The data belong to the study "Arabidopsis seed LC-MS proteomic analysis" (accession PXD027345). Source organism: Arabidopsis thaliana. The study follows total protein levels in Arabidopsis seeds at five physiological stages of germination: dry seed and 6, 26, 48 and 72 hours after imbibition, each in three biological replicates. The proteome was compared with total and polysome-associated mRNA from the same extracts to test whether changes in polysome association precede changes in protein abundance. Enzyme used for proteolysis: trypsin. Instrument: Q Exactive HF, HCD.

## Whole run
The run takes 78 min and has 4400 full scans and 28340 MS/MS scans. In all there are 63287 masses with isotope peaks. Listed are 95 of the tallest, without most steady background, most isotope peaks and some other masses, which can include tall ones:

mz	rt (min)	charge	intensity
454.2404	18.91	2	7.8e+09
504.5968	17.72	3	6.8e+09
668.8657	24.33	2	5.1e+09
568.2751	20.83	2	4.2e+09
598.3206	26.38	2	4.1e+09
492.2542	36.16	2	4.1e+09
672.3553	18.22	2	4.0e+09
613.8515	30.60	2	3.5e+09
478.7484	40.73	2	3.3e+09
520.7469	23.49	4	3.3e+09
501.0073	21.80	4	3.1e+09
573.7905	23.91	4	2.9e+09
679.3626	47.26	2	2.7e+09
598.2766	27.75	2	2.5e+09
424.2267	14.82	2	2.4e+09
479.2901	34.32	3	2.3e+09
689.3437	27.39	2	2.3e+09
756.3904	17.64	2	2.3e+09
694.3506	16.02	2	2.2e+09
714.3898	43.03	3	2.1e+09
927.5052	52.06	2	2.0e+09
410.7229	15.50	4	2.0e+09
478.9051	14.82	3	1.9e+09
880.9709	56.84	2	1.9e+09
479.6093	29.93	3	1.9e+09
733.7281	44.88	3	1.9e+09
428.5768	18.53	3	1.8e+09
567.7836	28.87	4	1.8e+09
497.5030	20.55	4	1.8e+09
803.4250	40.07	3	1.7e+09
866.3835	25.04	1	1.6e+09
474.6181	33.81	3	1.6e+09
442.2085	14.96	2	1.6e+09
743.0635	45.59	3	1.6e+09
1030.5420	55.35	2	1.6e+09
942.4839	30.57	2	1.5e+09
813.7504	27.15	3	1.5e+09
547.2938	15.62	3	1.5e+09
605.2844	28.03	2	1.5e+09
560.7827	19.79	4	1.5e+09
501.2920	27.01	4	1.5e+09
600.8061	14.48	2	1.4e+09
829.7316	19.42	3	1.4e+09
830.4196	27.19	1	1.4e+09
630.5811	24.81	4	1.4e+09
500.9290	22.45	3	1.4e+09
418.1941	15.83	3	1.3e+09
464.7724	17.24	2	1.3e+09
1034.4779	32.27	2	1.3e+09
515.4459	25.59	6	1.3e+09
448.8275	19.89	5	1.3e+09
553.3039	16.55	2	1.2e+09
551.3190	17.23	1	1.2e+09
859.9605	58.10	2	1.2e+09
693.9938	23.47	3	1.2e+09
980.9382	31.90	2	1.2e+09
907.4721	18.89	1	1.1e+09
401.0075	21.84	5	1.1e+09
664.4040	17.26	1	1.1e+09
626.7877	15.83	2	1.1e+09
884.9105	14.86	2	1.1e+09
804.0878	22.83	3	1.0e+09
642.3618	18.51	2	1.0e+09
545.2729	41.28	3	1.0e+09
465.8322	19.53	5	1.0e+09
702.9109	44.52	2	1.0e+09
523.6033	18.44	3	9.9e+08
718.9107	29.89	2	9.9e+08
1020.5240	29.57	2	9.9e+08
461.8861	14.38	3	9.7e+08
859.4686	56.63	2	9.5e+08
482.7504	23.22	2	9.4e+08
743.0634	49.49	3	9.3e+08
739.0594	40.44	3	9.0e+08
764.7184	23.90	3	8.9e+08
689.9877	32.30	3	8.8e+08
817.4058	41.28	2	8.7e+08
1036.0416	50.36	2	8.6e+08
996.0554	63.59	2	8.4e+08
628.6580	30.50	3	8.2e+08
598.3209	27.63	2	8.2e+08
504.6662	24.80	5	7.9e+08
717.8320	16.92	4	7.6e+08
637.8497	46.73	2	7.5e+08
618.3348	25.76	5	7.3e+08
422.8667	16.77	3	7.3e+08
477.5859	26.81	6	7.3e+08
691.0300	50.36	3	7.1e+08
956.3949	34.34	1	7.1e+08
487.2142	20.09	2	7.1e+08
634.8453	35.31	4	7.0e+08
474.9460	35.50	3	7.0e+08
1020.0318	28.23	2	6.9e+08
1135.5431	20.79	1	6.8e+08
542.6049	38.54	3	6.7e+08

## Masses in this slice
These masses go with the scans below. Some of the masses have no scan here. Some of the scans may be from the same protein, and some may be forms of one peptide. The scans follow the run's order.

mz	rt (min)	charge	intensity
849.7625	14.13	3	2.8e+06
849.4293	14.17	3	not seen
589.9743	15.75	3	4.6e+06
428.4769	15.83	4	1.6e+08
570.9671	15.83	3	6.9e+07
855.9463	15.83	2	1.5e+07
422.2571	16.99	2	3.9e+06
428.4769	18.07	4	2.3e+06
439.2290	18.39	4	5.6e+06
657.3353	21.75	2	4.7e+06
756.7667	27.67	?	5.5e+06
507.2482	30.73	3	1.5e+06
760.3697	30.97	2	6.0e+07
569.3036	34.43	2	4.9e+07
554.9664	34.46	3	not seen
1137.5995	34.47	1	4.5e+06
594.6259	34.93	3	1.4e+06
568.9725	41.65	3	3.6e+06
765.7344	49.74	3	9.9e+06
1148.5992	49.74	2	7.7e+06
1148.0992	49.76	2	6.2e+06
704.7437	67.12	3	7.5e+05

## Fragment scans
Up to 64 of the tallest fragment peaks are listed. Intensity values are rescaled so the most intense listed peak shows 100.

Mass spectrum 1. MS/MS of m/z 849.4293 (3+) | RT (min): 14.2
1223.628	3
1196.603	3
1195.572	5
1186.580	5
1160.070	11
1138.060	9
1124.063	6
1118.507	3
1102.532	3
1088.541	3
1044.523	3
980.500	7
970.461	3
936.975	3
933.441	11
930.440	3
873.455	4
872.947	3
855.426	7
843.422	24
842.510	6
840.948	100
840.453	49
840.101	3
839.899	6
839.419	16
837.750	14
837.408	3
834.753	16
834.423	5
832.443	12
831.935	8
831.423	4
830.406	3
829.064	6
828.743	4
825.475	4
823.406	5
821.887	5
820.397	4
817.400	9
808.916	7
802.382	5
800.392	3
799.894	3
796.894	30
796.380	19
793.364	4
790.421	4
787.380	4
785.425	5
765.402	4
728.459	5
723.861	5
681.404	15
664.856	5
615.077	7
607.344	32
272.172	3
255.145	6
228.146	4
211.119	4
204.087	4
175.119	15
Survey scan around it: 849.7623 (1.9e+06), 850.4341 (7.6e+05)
Annotated peaks: 175.119: y1 +R; 272.172: y2 +P; 681.404: y7; 765.402: y16++; 808.916: y17++ +S; 872.947: y18++ +Q; 936.975: y19++ +Q; 980.500: y20++ +S; 1044.523: y21++ +Q; 1160.070: y24++ +GSS; 228.146: b2 +AR; 802.382: b8; 930.440: b9 +Q; 1118.507: b11 +ST; 933.441: b19++; 1102.532: b23++; 1138.060: b24++ +A; 1186.580: b25++ +P; 255.145: y2-NH3; 1223.628: y13-NH3; 211.119: b2-NH3; 843.422: precursor-H2O+++; 873.455: y18++ M+1
Call: ARGSSQSQQSTSTGSSTARPGLAAPR
Match probability: 0.90
From: Protein transport protein Sec61 subunit beta (AXX17_At5g59900, A0A178UKY9)

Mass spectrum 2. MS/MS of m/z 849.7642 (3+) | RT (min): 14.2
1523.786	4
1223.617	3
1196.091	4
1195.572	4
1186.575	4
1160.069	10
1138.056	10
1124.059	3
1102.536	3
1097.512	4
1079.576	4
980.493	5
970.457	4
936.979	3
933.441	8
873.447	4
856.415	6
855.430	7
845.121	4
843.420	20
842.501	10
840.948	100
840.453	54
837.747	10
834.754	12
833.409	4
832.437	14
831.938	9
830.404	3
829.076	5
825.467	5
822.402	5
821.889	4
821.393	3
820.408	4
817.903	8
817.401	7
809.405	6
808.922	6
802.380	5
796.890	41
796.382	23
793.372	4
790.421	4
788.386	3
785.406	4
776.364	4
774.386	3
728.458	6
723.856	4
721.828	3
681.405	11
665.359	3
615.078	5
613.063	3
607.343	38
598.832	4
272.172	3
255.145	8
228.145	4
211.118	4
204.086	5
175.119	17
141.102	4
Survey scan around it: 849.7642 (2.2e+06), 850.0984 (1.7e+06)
Annotated peaks: 175.119: y1 +R; 272.172: y2 +P; 681.405: y7; 808.922: y17++; 936.979: y19++ +QQ; 980.493: y20++ +S; 1160.069: y24++; 228.145: b2 +AR; 802.380: b8; 933.441: b19++; 1102.536: b23++; 1138.056: b24++ +A; 1186.575: b25++ +P; 255.145: y2-NH3; 211.118: b2-NH3; 774.386: a8; 843.420: precursor-H2O+++
Call: ARGSSQSQQSTSTGSSTARPGLAAPR with an M+1 precursor
Match probability: 0.90
From: Protein transport protein Sec61 subunit beta (AXX17_At5g59900, A0A178UKY9)

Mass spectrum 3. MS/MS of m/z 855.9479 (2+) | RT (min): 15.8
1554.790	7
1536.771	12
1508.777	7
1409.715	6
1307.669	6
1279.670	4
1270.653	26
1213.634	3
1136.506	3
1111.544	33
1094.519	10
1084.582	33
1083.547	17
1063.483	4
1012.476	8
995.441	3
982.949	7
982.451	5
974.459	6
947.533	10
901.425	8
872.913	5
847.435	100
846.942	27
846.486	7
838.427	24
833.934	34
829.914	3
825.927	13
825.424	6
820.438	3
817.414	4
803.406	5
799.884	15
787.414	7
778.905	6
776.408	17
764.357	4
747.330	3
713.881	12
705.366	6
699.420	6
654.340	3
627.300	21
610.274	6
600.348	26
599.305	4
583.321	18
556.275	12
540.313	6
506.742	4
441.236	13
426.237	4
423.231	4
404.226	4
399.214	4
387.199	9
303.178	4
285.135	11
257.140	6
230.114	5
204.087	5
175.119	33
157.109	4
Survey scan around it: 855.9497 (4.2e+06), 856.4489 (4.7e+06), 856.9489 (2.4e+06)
Annotated peaks: 175.119: y1 +R; 303.178: y2 +Q; 404.226: y3 +T; 600.348: y5 +PV; 699.420: y6 +V; 846.486: y7 +F; 947.533: y8 +T; 1084.582: y9 +H; 1213.634: y10 +E; 1270.653: y11 +G; 713.881: y12++ +R; 787.414: y13++ +F; 285.135: b2 +HF; 441.236: b3 +R; 627.300: b5 +GE; 764.357: b6 +H; 1012.476: b8 +TF; 506.742: b8++; 1111.544: b9 +V; 556.275: b9++; 1307.669: b11 +PV; 654.340: b11++; 1536.771: b13 +TQ; 157.109: y1-H2O; 387.199: y3-NH3; 583.321: y5-NH3; 705.366: y12-NH3++; 778.905: y13-NH3++; 610.274: b5-NH3; 747.330: b6-NH3; 995.441: b8-NH3; 1094.519: b9-NH3; 257.140: a2; 599.305: a5; 1083.547: a9; 1279.670: a11; 1508.777: a13; 846.942: precursor-H2O++; 847.435: precursor-NH3++; 230.114: internal TQ; 426.237: internal PVTQ
Call: HFRGEHTFVPVTQR
Match probability: 0.99
From: Aspartic proteinase A2 (APA2, Q8VYL3)

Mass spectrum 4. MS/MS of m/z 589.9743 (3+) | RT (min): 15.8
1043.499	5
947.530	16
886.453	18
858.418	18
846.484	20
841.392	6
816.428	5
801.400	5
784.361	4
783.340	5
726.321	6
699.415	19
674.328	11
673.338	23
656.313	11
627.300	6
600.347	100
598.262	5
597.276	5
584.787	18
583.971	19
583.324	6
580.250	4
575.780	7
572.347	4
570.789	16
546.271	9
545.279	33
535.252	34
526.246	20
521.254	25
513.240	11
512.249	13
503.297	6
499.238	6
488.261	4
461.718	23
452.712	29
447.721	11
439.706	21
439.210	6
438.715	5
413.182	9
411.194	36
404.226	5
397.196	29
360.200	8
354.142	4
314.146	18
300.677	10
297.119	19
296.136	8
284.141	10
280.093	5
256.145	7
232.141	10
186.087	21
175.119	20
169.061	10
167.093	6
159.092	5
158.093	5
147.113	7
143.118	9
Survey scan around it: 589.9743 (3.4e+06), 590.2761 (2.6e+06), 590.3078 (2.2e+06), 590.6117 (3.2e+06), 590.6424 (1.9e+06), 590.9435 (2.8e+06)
Relative to scan 3, this peptide measures about 57.02 Da heavier. The peaks in common include scan 3's b5, y1, y3, y5, y6, y7 and y8. Moved by the same mass, divided by the ion's charge: scan 3's b8++ to 535.252, b9++ to 584.787.
Annotated peaks: 175.119: y1 +R; 404.226: y3 +TQ; 503.297: y4 +V; 600.347: y5 +P; 300.677: y5++; 699.415: y6 +V; 846.484: y7 +F; 947.530: y8 +T; 627.300: b5; 411.194: b6++ +H(cam); 461.718: b7++ +T; 535.252: b8++ +F; 584.787: b9++ +V; 158.093: y1-NH3; 583.324: y5-NH3; 452.712: b7-H2O++; 526.246: b8-H2O++; 575.780: b9-H2O++; 674.328: b11-NH3++; 583.971: precursor-H2O+++; 296.136: internal H(cam)T
Call: HFRGEH(cam)TFVPVTQR
Match probability: 0.65
Close rivals: (cam)-HFRGEHTFVPVTQR [0.05]
From: Aspartic proteinase A2 (APA2, Q8VYL3), if the peptide is right

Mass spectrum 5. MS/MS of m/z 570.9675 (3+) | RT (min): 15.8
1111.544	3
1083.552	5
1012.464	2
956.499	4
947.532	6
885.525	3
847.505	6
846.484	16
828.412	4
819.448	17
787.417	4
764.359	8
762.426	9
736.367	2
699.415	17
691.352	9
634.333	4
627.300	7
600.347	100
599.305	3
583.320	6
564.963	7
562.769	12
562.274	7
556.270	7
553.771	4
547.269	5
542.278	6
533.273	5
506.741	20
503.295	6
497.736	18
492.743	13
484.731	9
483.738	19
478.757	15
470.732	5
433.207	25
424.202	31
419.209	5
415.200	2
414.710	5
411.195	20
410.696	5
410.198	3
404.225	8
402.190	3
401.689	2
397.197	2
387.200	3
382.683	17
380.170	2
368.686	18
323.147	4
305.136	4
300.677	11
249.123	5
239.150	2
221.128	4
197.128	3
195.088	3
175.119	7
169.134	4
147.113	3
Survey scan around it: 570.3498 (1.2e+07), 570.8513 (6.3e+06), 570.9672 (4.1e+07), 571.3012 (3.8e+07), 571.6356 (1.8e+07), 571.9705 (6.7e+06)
Same neutral mass as scan 3, in a different charge state and at about the same time. Recurring here: that scan's b9++, y1, y3, y5, y6, y7, y8 and y13++.
Annotated peaks: 175.119: y1 +R; 404.225: y3 +TQ; 503.295: y4 +V; 600.347: y5 +P; 300.677: y5++; 699.415: y6 +V; 846.484: y7 +F; 947.532: y8 +T; 787.417: y13++; 627.300: b5; 764.359: b6 +H; 382.683: b6++; 433.207: b7++ +T; 506.741: b8++ +F; 1111.544: b9 +V; 556.270: b9++; 387.200: y3-NH3; 583.320: y5-NH3; 497.736: b8-H2O++; 547.269: b9-H2O++; 599.305: a5; 736.367: a6; 1083.552: a9; 564.963: precursor-H2O+++; 169.134: internal VP-CO; 197.128: internal VP; 221.128: internal TF-CO; 249.123: internal TF
Call: HFRGEHTFVPVTQR
Match probability: 0.99
From: Aspartic proteinase A2 (APA2, Q8VYL3)

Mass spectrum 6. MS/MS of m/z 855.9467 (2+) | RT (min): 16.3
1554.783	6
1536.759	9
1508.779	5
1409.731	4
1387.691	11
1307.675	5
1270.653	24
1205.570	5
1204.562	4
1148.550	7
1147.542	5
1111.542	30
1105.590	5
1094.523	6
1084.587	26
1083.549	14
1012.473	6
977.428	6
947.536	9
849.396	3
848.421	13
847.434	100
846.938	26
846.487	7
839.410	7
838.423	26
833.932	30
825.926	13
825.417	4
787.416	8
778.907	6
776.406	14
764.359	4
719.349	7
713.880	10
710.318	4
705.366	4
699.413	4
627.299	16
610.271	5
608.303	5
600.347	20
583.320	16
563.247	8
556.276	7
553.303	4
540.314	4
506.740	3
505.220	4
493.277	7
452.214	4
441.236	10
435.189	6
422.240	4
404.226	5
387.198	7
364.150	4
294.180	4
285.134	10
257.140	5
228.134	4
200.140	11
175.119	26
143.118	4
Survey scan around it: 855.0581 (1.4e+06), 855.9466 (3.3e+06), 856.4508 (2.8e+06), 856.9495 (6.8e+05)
Same neutral mass as scan 5, in a different charge state and at about the same time. Recurring here: scan 5's b9++, y1, y3, y5, y6, y7, y8 and y13++.
Annotated peaks: 175.119: y1 +R; 404.226: y3 +TQ; 600.347: y5 +PV; 699.413: y6 +V; 846.487: y7 +F; 947.536: y8 +T; 1084.587: y9 +H; 1270.653: y11 +GE; 713.880: y12++ +R; 787.416: y13++ +F; 285.134: b2 +HF; 441.236: b3 +R; 627.299: b5 +GE; 764.359: b6 +H; 1012.473: b8 +TF; 506.740: b8++; 1111.542: b9 +V; 556.276: b9++; 1307.675: b11 +PV; 1536.759: b13 +TQ; 387.198: y3-NH3; 583.320: y5-NH3; 1409.731: y12-NH3; 705.366: y12-NH3++; 778.907: y13-NH3++; 610.271: b5-NH3; 1094.523: b9-NH3; 257.140: a2; 1083.549: a9; 1508.779: a13; 846.938: precursor-H2O++; 847.434: precursor-NH3++
Call: HFRGEHTFVPVTQR
Match probability: 0.99
From: Aspartic proteinase A2 (APA2, Q8VYL3)

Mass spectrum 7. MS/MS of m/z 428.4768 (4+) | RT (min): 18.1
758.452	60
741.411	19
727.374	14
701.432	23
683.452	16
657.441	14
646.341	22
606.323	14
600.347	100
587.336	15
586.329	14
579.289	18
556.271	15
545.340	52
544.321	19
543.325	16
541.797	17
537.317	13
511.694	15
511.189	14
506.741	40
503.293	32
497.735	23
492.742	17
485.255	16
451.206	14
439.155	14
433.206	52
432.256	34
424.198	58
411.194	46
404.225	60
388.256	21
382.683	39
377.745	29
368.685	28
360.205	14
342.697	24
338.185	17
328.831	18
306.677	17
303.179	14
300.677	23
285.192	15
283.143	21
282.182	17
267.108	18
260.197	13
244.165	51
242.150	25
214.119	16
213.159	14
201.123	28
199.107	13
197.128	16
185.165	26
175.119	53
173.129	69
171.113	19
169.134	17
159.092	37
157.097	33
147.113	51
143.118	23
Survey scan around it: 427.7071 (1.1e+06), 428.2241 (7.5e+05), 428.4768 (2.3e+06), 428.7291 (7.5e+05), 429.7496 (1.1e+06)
Same neutral mass as scan 6, at another charge, but 2 min later. Recurring here: that scan's b8++, b9++, y1, y3 and y5.
Annotated peaks: 175.119: y1 +R; 303.179: y2 +Q; 404.225: y3 +T; 503.293: y4 +V; 600.347: y5 +P; 300.677: y5++; 382.683: b6++; 433.206: b7++ +T; 506.741: b8++ +F; 556.271: b9++ +V; 424.198: b7-H2O++; 497.735: b8-H2O++
Call: HFRGEHTFVPVTQR
Match probability: 0.99
From: Aspartic proteinase A2 (APA2, Q8VYL3)

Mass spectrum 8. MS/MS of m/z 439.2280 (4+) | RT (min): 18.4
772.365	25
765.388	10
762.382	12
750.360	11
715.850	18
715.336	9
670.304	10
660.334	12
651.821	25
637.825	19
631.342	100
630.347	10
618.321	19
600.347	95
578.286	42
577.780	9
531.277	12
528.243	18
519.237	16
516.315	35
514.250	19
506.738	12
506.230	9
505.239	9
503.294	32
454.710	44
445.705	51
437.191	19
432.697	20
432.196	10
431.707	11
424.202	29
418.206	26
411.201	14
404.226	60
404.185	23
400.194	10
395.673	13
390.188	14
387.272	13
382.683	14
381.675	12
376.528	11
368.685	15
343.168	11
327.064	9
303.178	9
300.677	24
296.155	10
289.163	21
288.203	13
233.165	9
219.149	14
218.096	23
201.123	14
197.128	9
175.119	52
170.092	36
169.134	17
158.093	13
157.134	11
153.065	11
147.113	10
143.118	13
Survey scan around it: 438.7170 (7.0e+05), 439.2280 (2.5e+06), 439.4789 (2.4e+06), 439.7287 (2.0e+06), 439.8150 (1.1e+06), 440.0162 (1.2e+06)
Against scan 3, the neutral mass is about 43.00 Da heavier. The peaks in common include that scan's y1, y2, y3 and y5. Moved by the same mass, divided by the ion's charge: that scan's b5 to 670.304, b8++ to 528.243, b9++ to 577.780.
Annotated peaks: 175.119: y1 +R; 303.178: y2 +Q; 404.226: y3 +T; 503.294: y4 +V; 600.347: y5 +P; 300.677: y5++; 670.304: b5; 404.185: b6++ +H; 454.710: b7++ +T; 528.243: b8++ +F; 577.780: b9++ +V; 158.093: y1-NH3; 395.673: b6-NH3++; 445.705: b7-H2O++; 519.237: b8-H2O++
Call: (carb)-HFRGEHTFVPVTQR
Match probability: 0.65
From: Aspartic proteinase A2 (APA2, Q8VYL3), if the peptide is right

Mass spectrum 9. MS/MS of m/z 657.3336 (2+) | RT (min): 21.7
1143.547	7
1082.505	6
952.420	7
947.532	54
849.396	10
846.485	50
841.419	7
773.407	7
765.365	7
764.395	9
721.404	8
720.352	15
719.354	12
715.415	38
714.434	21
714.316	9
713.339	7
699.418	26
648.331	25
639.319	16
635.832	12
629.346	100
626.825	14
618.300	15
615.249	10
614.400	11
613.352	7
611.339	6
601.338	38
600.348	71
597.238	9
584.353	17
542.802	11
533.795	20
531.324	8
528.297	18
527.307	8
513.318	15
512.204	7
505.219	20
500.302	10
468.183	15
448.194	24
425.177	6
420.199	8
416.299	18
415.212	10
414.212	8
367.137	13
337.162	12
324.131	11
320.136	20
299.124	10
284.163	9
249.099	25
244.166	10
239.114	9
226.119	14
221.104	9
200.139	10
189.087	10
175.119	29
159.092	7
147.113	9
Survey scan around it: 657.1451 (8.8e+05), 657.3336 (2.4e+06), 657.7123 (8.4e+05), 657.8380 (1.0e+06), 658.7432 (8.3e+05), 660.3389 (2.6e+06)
Against scan 6, the neutral mass is about 397.23 Da lighter. Shared peaks include that scan's y1, y5, y6, y7 and y8. Moved by the same mass: that scan's b6 to 367.137 (b3 here), b8 to 615.249 (b5 here), b9 to 714.316 (b6 here).
Annotated peaks: 175.119: y1 +R; 600.348: y5; 699.418: y6 +V; 846.485: y7 +F; 947.532: y8 +T; 542.802: y9++ +H; 367.137: b3 +(carb)-GEH; 468.183: b4 +T; 615.249: b5 +F; 714.316: b6 +V; 533.795: y9-H2O++; 597.238: b5-H2O; 299.124: b5-H2O++; 648.331: precursor-H2O++
Call: (carb)-GEHTFVPVTQR
Match probability: 0.75
From: Aspartic proteinase A2 (APA2, Q8VYL3), if the peptide is right

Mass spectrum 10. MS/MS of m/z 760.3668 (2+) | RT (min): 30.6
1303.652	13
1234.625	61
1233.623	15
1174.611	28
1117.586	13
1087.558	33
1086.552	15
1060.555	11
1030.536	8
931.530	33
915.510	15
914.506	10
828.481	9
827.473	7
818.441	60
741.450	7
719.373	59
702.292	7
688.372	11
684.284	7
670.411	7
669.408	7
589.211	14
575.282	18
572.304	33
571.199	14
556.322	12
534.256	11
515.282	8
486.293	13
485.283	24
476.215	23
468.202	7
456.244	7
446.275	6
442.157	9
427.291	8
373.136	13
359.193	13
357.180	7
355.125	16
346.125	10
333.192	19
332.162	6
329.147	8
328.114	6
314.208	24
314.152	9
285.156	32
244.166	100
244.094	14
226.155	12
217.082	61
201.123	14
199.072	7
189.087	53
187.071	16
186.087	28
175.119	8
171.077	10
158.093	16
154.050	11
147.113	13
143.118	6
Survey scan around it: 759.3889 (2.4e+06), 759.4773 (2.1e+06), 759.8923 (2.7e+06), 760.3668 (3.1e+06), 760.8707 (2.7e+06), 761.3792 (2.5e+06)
Annotated peaks: 147.113: y1 +K; 244.166: y2 +P; 359.193: y3 +D; 515.282: y5 +GV; 572.304: y6 +G; 719.373: y7 +F; 818.441: y8 +V; 931.530: y9 +I; 1117.586: y11 +GE; 1174.611: y12 +G; 1303.652: y13 +E; 217.082: b2 +SE; 346.125: b3 +E; 589.211: b6 +GGE; 702.292: b7 +I; 226.155: y2-H2O; 914.506: y9-NH3; 199.072: b2-H2O; 328.114: b3-H2O; 442.157: b5-H2O; 571.199: b6-H2O; 684.284: b7-H2O; 189.087: a2; 187.071: internal EG; 244.094: internal EGG; 329.147: internal GGVD; 357.180: internal GGEI; 373.136: internal EEGG
Call: SEEGGEIVFGGVDPK
Match probability: 0.99
From: Aspartic proteinase A2 (APA2, Q8VYL3)

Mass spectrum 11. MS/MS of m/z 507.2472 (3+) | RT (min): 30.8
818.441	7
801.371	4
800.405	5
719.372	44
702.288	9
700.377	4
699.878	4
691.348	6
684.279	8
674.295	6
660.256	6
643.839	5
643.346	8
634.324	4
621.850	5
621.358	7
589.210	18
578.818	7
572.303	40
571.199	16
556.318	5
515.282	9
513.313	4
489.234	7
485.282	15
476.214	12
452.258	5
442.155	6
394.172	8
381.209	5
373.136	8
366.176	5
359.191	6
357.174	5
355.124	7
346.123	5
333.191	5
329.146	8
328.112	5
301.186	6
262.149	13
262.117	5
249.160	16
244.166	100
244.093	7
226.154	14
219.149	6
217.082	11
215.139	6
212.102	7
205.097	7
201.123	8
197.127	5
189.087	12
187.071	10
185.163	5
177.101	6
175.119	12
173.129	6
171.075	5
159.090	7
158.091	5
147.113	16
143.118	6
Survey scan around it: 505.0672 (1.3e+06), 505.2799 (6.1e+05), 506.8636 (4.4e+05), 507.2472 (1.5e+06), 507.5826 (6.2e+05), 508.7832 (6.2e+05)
The same neutral mass as scan 10, in a different charge state and at about the same time. The peaks in common include that scan's b7, y1, y2, y3, y5, y6, y7 and y8.
Annotated peaks: 147.113: y1 +K; 244.166: y2 +P; 359.191: y3 +D; 515.282: y5 +GV; 572.303: y6 +G; 719.372: y7 +F; 818.441: y8 +V; 217.082: b2 +SE; 346.123: b3 +E; 589.210: b6 +GGE; 702.288: b7 +I; 226.154: y2-H2O; 328.112: b3-H2O; 442.155: b5-H2O; 571.199: b6-H2O; 684.279: b7-H2O; 189.087: a2; 674.295: a7; 177.101: internal FG-CO; 187.071: internal EG; 205.097: internal FG; 244.093: internal EGG; 262.117: internal FGG; 329.146: internal GGVD; 357.174: internal GGEI; 373.136: internal EEGG
Call: SEEGGEIVFGGVDPK
Match probability: 0.99
From: Aspartic proteinase A2 (APA2, Q8VYL3)

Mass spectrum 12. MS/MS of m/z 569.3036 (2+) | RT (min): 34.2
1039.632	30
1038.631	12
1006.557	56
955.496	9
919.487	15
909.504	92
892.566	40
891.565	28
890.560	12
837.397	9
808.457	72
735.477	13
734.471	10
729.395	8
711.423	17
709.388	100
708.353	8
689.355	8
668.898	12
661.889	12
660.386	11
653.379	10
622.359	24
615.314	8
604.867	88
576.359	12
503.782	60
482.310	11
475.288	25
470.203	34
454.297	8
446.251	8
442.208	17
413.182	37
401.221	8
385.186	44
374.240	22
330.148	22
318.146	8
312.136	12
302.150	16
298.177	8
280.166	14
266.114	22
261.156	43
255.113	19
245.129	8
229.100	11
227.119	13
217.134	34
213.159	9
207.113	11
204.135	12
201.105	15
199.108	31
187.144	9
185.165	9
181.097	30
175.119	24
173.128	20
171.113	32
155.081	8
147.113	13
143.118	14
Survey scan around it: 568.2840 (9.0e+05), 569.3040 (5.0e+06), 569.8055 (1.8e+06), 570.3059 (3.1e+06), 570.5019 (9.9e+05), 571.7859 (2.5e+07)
Annotated peaks: 147.113: y1 +K; 204.135: y2 +G; 261.156: y3 +G; 374.240: y4 +I; 475.288: y5 +T; 622.359: y6 +F; 709.388: y7 +S; 808.457: y8 +V; 909.504: y9 +T; 1006.557: y10 +P; 503.782: y10++; 229.100: b2 +MP; 330.148: b3 +T; 446.251: y9-H2O++; 312.136: b3-H2O; 201.105: a2; 302.150: a3; 143.118: internal IG-CO; 171.113: internal IG; 181.097: internal PT-H2O; 199.108: internal PT; 280.166: internal PTV-H2O; 298.177: internal PTV
Call: MPTVSFTIGGK
Match probability: 0.99
From: Aspartic proteinase A2 (APA2, Q8VYL3)

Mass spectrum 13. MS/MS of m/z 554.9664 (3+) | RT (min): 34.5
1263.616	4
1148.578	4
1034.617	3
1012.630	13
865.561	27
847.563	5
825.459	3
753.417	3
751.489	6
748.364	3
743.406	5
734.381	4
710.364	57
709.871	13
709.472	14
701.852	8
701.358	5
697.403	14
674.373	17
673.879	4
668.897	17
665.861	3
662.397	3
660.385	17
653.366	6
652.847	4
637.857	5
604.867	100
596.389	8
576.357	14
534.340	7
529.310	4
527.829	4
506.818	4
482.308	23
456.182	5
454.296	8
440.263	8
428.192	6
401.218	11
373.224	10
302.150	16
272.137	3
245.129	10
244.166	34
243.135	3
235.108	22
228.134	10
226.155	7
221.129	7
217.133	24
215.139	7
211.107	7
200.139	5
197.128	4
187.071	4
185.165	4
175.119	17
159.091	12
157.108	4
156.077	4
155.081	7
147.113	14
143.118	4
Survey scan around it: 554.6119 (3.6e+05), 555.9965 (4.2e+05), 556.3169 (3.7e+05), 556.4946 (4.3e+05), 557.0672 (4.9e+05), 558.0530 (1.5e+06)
Annotated peaks: 147.113: y1 +K; 244.166: y2 +P; 743.406: y6; 1148.578: b9; 652.847: b10++ +R; 710.364: b11++ +D; 226.155: y2-H2O; 701.358: b11-H2O++; 701.852: b11-NH3++; 159.091: imm. W
Call: RPVFSFWLN(deam)RDPK
Match probability: 0.50
From: Aspartic proteinase A2 (APA2, Q8VYL3), if the peptide is right

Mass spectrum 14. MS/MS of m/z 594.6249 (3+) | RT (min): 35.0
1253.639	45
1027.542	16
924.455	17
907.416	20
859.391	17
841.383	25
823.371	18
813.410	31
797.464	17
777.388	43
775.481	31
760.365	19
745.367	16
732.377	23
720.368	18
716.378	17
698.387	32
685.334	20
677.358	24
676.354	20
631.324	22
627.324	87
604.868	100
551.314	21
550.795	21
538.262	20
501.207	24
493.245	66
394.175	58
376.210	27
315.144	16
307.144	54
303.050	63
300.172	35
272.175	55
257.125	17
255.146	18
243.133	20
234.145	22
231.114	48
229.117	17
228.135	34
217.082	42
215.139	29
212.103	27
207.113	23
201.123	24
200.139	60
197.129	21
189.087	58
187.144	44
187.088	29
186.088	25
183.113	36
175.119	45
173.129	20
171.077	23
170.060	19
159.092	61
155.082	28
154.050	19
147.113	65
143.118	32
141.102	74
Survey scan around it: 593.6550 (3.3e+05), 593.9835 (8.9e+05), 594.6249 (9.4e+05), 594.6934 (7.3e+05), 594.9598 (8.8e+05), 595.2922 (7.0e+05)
Annotated peaks: no ion series assigned
Call: unassigned

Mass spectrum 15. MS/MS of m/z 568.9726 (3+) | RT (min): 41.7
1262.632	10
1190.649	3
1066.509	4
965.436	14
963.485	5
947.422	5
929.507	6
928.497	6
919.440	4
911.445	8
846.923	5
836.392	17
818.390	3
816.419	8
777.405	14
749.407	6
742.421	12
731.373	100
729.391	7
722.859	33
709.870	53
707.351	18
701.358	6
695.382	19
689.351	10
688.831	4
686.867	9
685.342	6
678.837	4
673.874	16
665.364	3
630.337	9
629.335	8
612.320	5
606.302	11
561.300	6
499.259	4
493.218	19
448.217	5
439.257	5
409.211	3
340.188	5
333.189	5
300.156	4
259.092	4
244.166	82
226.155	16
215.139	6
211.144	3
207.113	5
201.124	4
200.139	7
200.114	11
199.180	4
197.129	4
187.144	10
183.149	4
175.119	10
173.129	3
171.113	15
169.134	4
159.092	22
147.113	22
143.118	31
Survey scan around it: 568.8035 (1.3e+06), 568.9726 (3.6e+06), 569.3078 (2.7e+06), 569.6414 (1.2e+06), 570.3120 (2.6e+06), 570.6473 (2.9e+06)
Annotated peaks: 147.113: y1 +K; 244.166: y2 +P; 629.335: y5 +NRD; 742.421: y6 +L; 928.497: y7 +W; 200.114: b1 +(carb)-R; 630.337: b5; 777.405: b6 +F; 963.485: b7 +W; 731.373: b11++; 226.155: y2-H2O; 612.320: b5-H2O; 722.859: b11-NH3++; 749.407: a6; 169.134: internal PV-CO; 197.129: internal PV; 499.259: internal LNRD; 159.092: imm. W; 929.507: y7 M+1
Call: (carb)-RPVFSFWLNRDPK
Match probability: 0.85
From: Aspartic proteinase A2 (APA2, Q8VYL3)

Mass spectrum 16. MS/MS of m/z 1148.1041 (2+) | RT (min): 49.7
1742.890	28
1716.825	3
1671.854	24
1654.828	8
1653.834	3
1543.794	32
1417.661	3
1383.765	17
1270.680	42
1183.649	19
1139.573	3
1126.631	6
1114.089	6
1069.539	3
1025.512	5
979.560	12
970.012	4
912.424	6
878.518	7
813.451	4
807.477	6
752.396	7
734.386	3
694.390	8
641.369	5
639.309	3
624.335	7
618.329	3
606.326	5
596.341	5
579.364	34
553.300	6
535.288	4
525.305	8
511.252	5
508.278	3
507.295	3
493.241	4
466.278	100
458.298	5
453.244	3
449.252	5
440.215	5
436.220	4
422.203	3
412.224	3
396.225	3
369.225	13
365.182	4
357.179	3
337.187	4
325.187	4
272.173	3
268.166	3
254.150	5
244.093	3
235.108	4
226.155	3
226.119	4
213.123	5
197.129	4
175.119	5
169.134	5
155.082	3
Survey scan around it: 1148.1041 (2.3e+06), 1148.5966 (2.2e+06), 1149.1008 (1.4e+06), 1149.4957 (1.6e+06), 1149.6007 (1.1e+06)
Annotated peaks: 175.119: y1 +R; 272.173: y2 +P; 369.225: y3 +P; 466.278: y4 +P; 579.364: y5 +I; 694.390: y6 +D; 807.477: y7 +L; 878.518: y8 +A; 979.560: y9 +T; 1126.631: y10 +F; 1183.649: y11 +G; 1270.680: y12 +S; 1383.765: y13 +I; 1543.794: y14 +C(cam); 1671.854: y15 +Q; 1742.890: y16 +A; 970.012: y18++ +PV; 357.179: b4; 553.300: b6 +PV; 624.335: b7 +A; 752.396: b8 +Q; 912.424: b9 +C(cam); 1025.512: b10 +I; 1716.825: b17; 449.252: y4-NH3; 1653.834: y15-H2O; 1654.828: y15-NH3; 436.220: b5-H2O; 535.288: b6-H2O; 606.326: b7-H2O; 734.386: b8-H2O; 525.305: a6; 596.341: a7; 1139.573: precursor-NH3++; 155.082: internal GP; 169.134: internal PV-CO; 197.129: internal PV; 244.093: internal GEG; 254.150: internal GPV; 268.166: internal PVA; 325.187: internal GPVA; 396.225: internal PVAQ
Call: IGEGPVAQC(cam)ISGFTALDIPPPR
Match probability: 0.90
From: Aspartic proteinase A2 (APA2, Q8VYL3)

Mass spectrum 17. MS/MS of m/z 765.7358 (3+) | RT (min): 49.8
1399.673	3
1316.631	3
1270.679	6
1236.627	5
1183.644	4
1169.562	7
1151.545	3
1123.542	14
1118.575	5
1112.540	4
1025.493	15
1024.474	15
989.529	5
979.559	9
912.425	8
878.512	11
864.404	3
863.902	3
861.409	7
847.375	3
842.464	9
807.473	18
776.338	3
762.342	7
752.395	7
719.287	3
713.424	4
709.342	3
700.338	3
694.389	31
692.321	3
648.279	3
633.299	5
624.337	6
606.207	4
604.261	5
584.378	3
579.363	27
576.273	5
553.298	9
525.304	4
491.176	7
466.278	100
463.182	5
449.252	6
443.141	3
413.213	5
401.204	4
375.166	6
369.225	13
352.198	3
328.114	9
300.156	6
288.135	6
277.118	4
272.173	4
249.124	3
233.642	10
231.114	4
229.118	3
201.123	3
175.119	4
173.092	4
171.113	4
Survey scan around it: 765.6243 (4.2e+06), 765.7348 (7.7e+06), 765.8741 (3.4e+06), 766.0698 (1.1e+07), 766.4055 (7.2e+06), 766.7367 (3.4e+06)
The same neutral mass as scan 16, at another charge and at about the same time. The peaks in common include scan 16's y4, y5, y6, y7, y8, y9, y11 and y12.
Annotated peaks: 175.119: y1 +R; 272.173: y2 +P; 369.225: y3 +P; 466.278: y4 +P; 233.642: y4++; 579.363: y5 +I; 694.389: y6 +D; 807.473: y7 +L; 878.512: y8 +A; 979.559: y9 +T; 1183.644: y11 +GF; 1270.679: y12 +S; 171.113: b2 +IG; 300.156: b3 +E; 553.298: b6 +GPV; 624.337: b7 +A; 752.395: b8 +Q; 912.425: b9 +C(cam); 1112.540: b11 +IS; 1169.562: b12 +G; 1316.631: b13 +F; 352.198: y3-NH3; 449.252: y4-NH3; 1151.545: b12-H2O; 1399.673: b14-H2O; 525.304: a6; 173.092: internal TA; 201.123: internal IS; 229.118: internal LD; 231.114: internal FT-H2O; 249.124: internal FT; 401.204: internal TALD
Call: IGEGPVAQC(cam)ISGFTALDIPPPR
Match probability: 0.99
From: Aspartic proteinase A2 (APA2, Q8VYL3)

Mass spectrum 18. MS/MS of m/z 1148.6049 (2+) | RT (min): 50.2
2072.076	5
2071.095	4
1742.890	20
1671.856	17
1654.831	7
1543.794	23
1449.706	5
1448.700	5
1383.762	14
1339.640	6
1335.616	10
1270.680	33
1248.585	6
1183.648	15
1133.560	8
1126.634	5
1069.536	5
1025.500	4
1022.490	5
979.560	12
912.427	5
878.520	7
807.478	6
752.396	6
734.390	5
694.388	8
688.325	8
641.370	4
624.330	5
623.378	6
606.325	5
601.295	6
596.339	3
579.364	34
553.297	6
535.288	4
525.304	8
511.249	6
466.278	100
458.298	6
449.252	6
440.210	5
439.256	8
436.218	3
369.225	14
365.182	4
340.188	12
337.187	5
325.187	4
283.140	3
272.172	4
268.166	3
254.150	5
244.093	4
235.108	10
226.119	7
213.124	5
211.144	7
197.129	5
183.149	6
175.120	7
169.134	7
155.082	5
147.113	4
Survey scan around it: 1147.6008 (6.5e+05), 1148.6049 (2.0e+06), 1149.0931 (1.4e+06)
Annotated peaks: 175.120: y1 +R; 272.172: y2 +P; 369.225: y3 +P; 466.278: y4 +P; 579.364: y5 +I; 694.388: y6 +D; 807.478: y7 +L; 979.560: y9 +TA; 1126.634: y10 +F; 1183.648: y11 +G; 1270.680: y12 +S; 1383.762: y13 +I; 1543.794: y14 +C(cam); 1671.856: y15 +Q; 1742.890: y16 +A; 553.297: b6; 624.330: b7 +A; 752.396: b8 +Q; 912.427: b9 +C(cam); 1025.500: b10 +I; 449.252: y4-NH3; 1654.831: y15-NH3; 436.218: b5-H2O; 535.288: b6-H2O; 606.325: b7-H2O; 734.390: b8-H2O; 525.304: a6; 596.339: a7; 155.082: internal GP; 169.134: internal PV-CO; 183.149: internal IP-CO; 197.129: internal PV; 211.144: internal IP; 244.093: internal GEG; 254.150: internal GPV; 268.166: internal PVA; 325.187: internal GPVA; 439.256: internal LDIP
Call: IGEGPVAQC(cam)ISGFTALDIPPPR with an M+1 precursor
Match probability: 0.99
From: Aspartic proteinase A2 (APA2, Q8VYL3)

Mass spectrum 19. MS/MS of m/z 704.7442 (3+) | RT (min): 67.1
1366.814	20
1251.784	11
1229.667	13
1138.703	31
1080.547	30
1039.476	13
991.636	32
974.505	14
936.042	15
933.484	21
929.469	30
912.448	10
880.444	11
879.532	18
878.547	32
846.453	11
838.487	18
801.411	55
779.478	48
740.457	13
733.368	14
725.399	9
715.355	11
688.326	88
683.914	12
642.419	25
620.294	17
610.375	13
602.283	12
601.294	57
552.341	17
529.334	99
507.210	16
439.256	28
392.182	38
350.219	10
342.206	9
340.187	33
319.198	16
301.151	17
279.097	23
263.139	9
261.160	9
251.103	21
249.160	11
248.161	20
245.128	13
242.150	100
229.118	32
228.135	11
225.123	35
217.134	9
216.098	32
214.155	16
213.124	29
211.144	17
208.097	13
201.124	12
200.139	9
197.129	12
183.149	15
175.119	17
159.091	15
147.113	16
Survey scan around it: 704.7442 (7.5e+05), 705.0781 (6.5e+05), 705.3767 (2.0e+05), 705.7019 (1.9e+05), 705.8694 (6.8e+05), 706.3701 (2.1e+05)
Annotated peaks: 147.113: y1 +K; 248.161: y2 +T; 319.198: y3 +A; 529.334: y5 +PI; 642.419: y6 +I; 779.478: y7 +H; 878.547: y8 +V; 991.636: y9 +L; 1138.703: y10 +F; 1251.784: y11 +L; 1366.814: y12 +D; 683.914: y12++; 740.457: y13++ +L; 936.042: y16++ +LDY; 242.150: b2 +LQ; 225.123: b2-NH3; 214.155: a2; 342.206: internal LDL; 350.219: internal LVH; 392.182: internal LDY; 507.210: internal DYLD
Call: LQLDYLDLFLVHIPIATK
Match probability: 0.99
From: hypothetical protein (AXX17_At2g16740, A0A178VYM0)

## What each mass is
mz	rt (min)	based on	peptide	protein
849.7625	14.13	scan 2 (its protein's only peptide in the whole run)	ARGSSQSQQSTSTGSSTARPGLAAPR with an M+1 precursor	Protein transport protein Sec61 subunit beta (A0A178UKY9) (rests on one peptide)
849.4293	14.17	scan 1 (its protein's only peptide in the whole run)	ARGSSQSQQSTSTGSSTARPGLAAPR	Protein transport protein Sec61 subunit beta (A0A178UKY9) (rests on one peptide)
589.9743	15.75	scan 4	HFRGEH(cam)TFVPVTQR (uncertain)	APA2, if the peptide is right
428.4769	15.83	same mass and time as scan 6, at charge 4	HFRGEHTFVPVTQR	APA2
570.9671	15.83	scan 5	HFRGEHTFVPVTQR	APA2
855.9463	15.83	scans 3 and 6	HFRGEHTFVPVTQR	APA2
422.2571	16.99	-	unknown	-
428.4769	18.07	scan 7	HFRGEHTFVPVTQR	APA2
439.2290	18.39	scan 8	(carb)-HFRGEHTFVPVTQR (uncertain)	APA2, if the peptide is right
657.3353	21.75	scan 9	(carb)-GEHTFVPVTQR (uncertain)	APA2, if the peptide is right
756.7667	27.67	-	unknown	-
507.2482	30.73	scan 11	SEEGGEIVFGGVDPK	APA2
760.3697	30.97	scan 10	SEEGGEIVFGGVDPK	APA2
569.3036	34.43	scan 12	MPTVSFTIGGK	APA2
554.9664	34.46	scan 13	RPVFSFWLN(deam)RDPK (uncertain)	APA2, if the peptide is right
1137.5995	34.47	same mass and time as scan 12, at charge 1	MPTVSFTIGGK	APA2
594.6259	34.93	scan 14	unknown	-
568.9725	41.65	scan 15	(carb)-RPVFSFWLNRDPK	APA2
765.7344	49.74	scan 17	IGEGPVAQC(cam)ISGFTALDIPPPR	APA2
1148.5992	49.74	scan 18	IGEGPVAQC(cam)ISGFTALDIPPPR with an M+1 precursor	APA2
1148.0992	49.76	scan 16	IGEGPVAQC(cam)ISGFTALDIPPPR	APA2
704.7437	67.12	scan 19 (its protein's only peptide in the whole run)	LQLDYLDLFLVHIPIATK	hypothetical protein (A0A178VYM0) (rests on one peptide)

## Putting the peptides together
- Scans 3, 5, 6, 7, 10, 11, 12, 15, 16, 17 and 18: 5 peptides of Aspartic proteinase A2 (APA2, Q8VYL3). These scans cover residues 224-265, 438-448 and 461-482 of its 513 residues. Scans 4, 8, 9 and 13 may belong here too.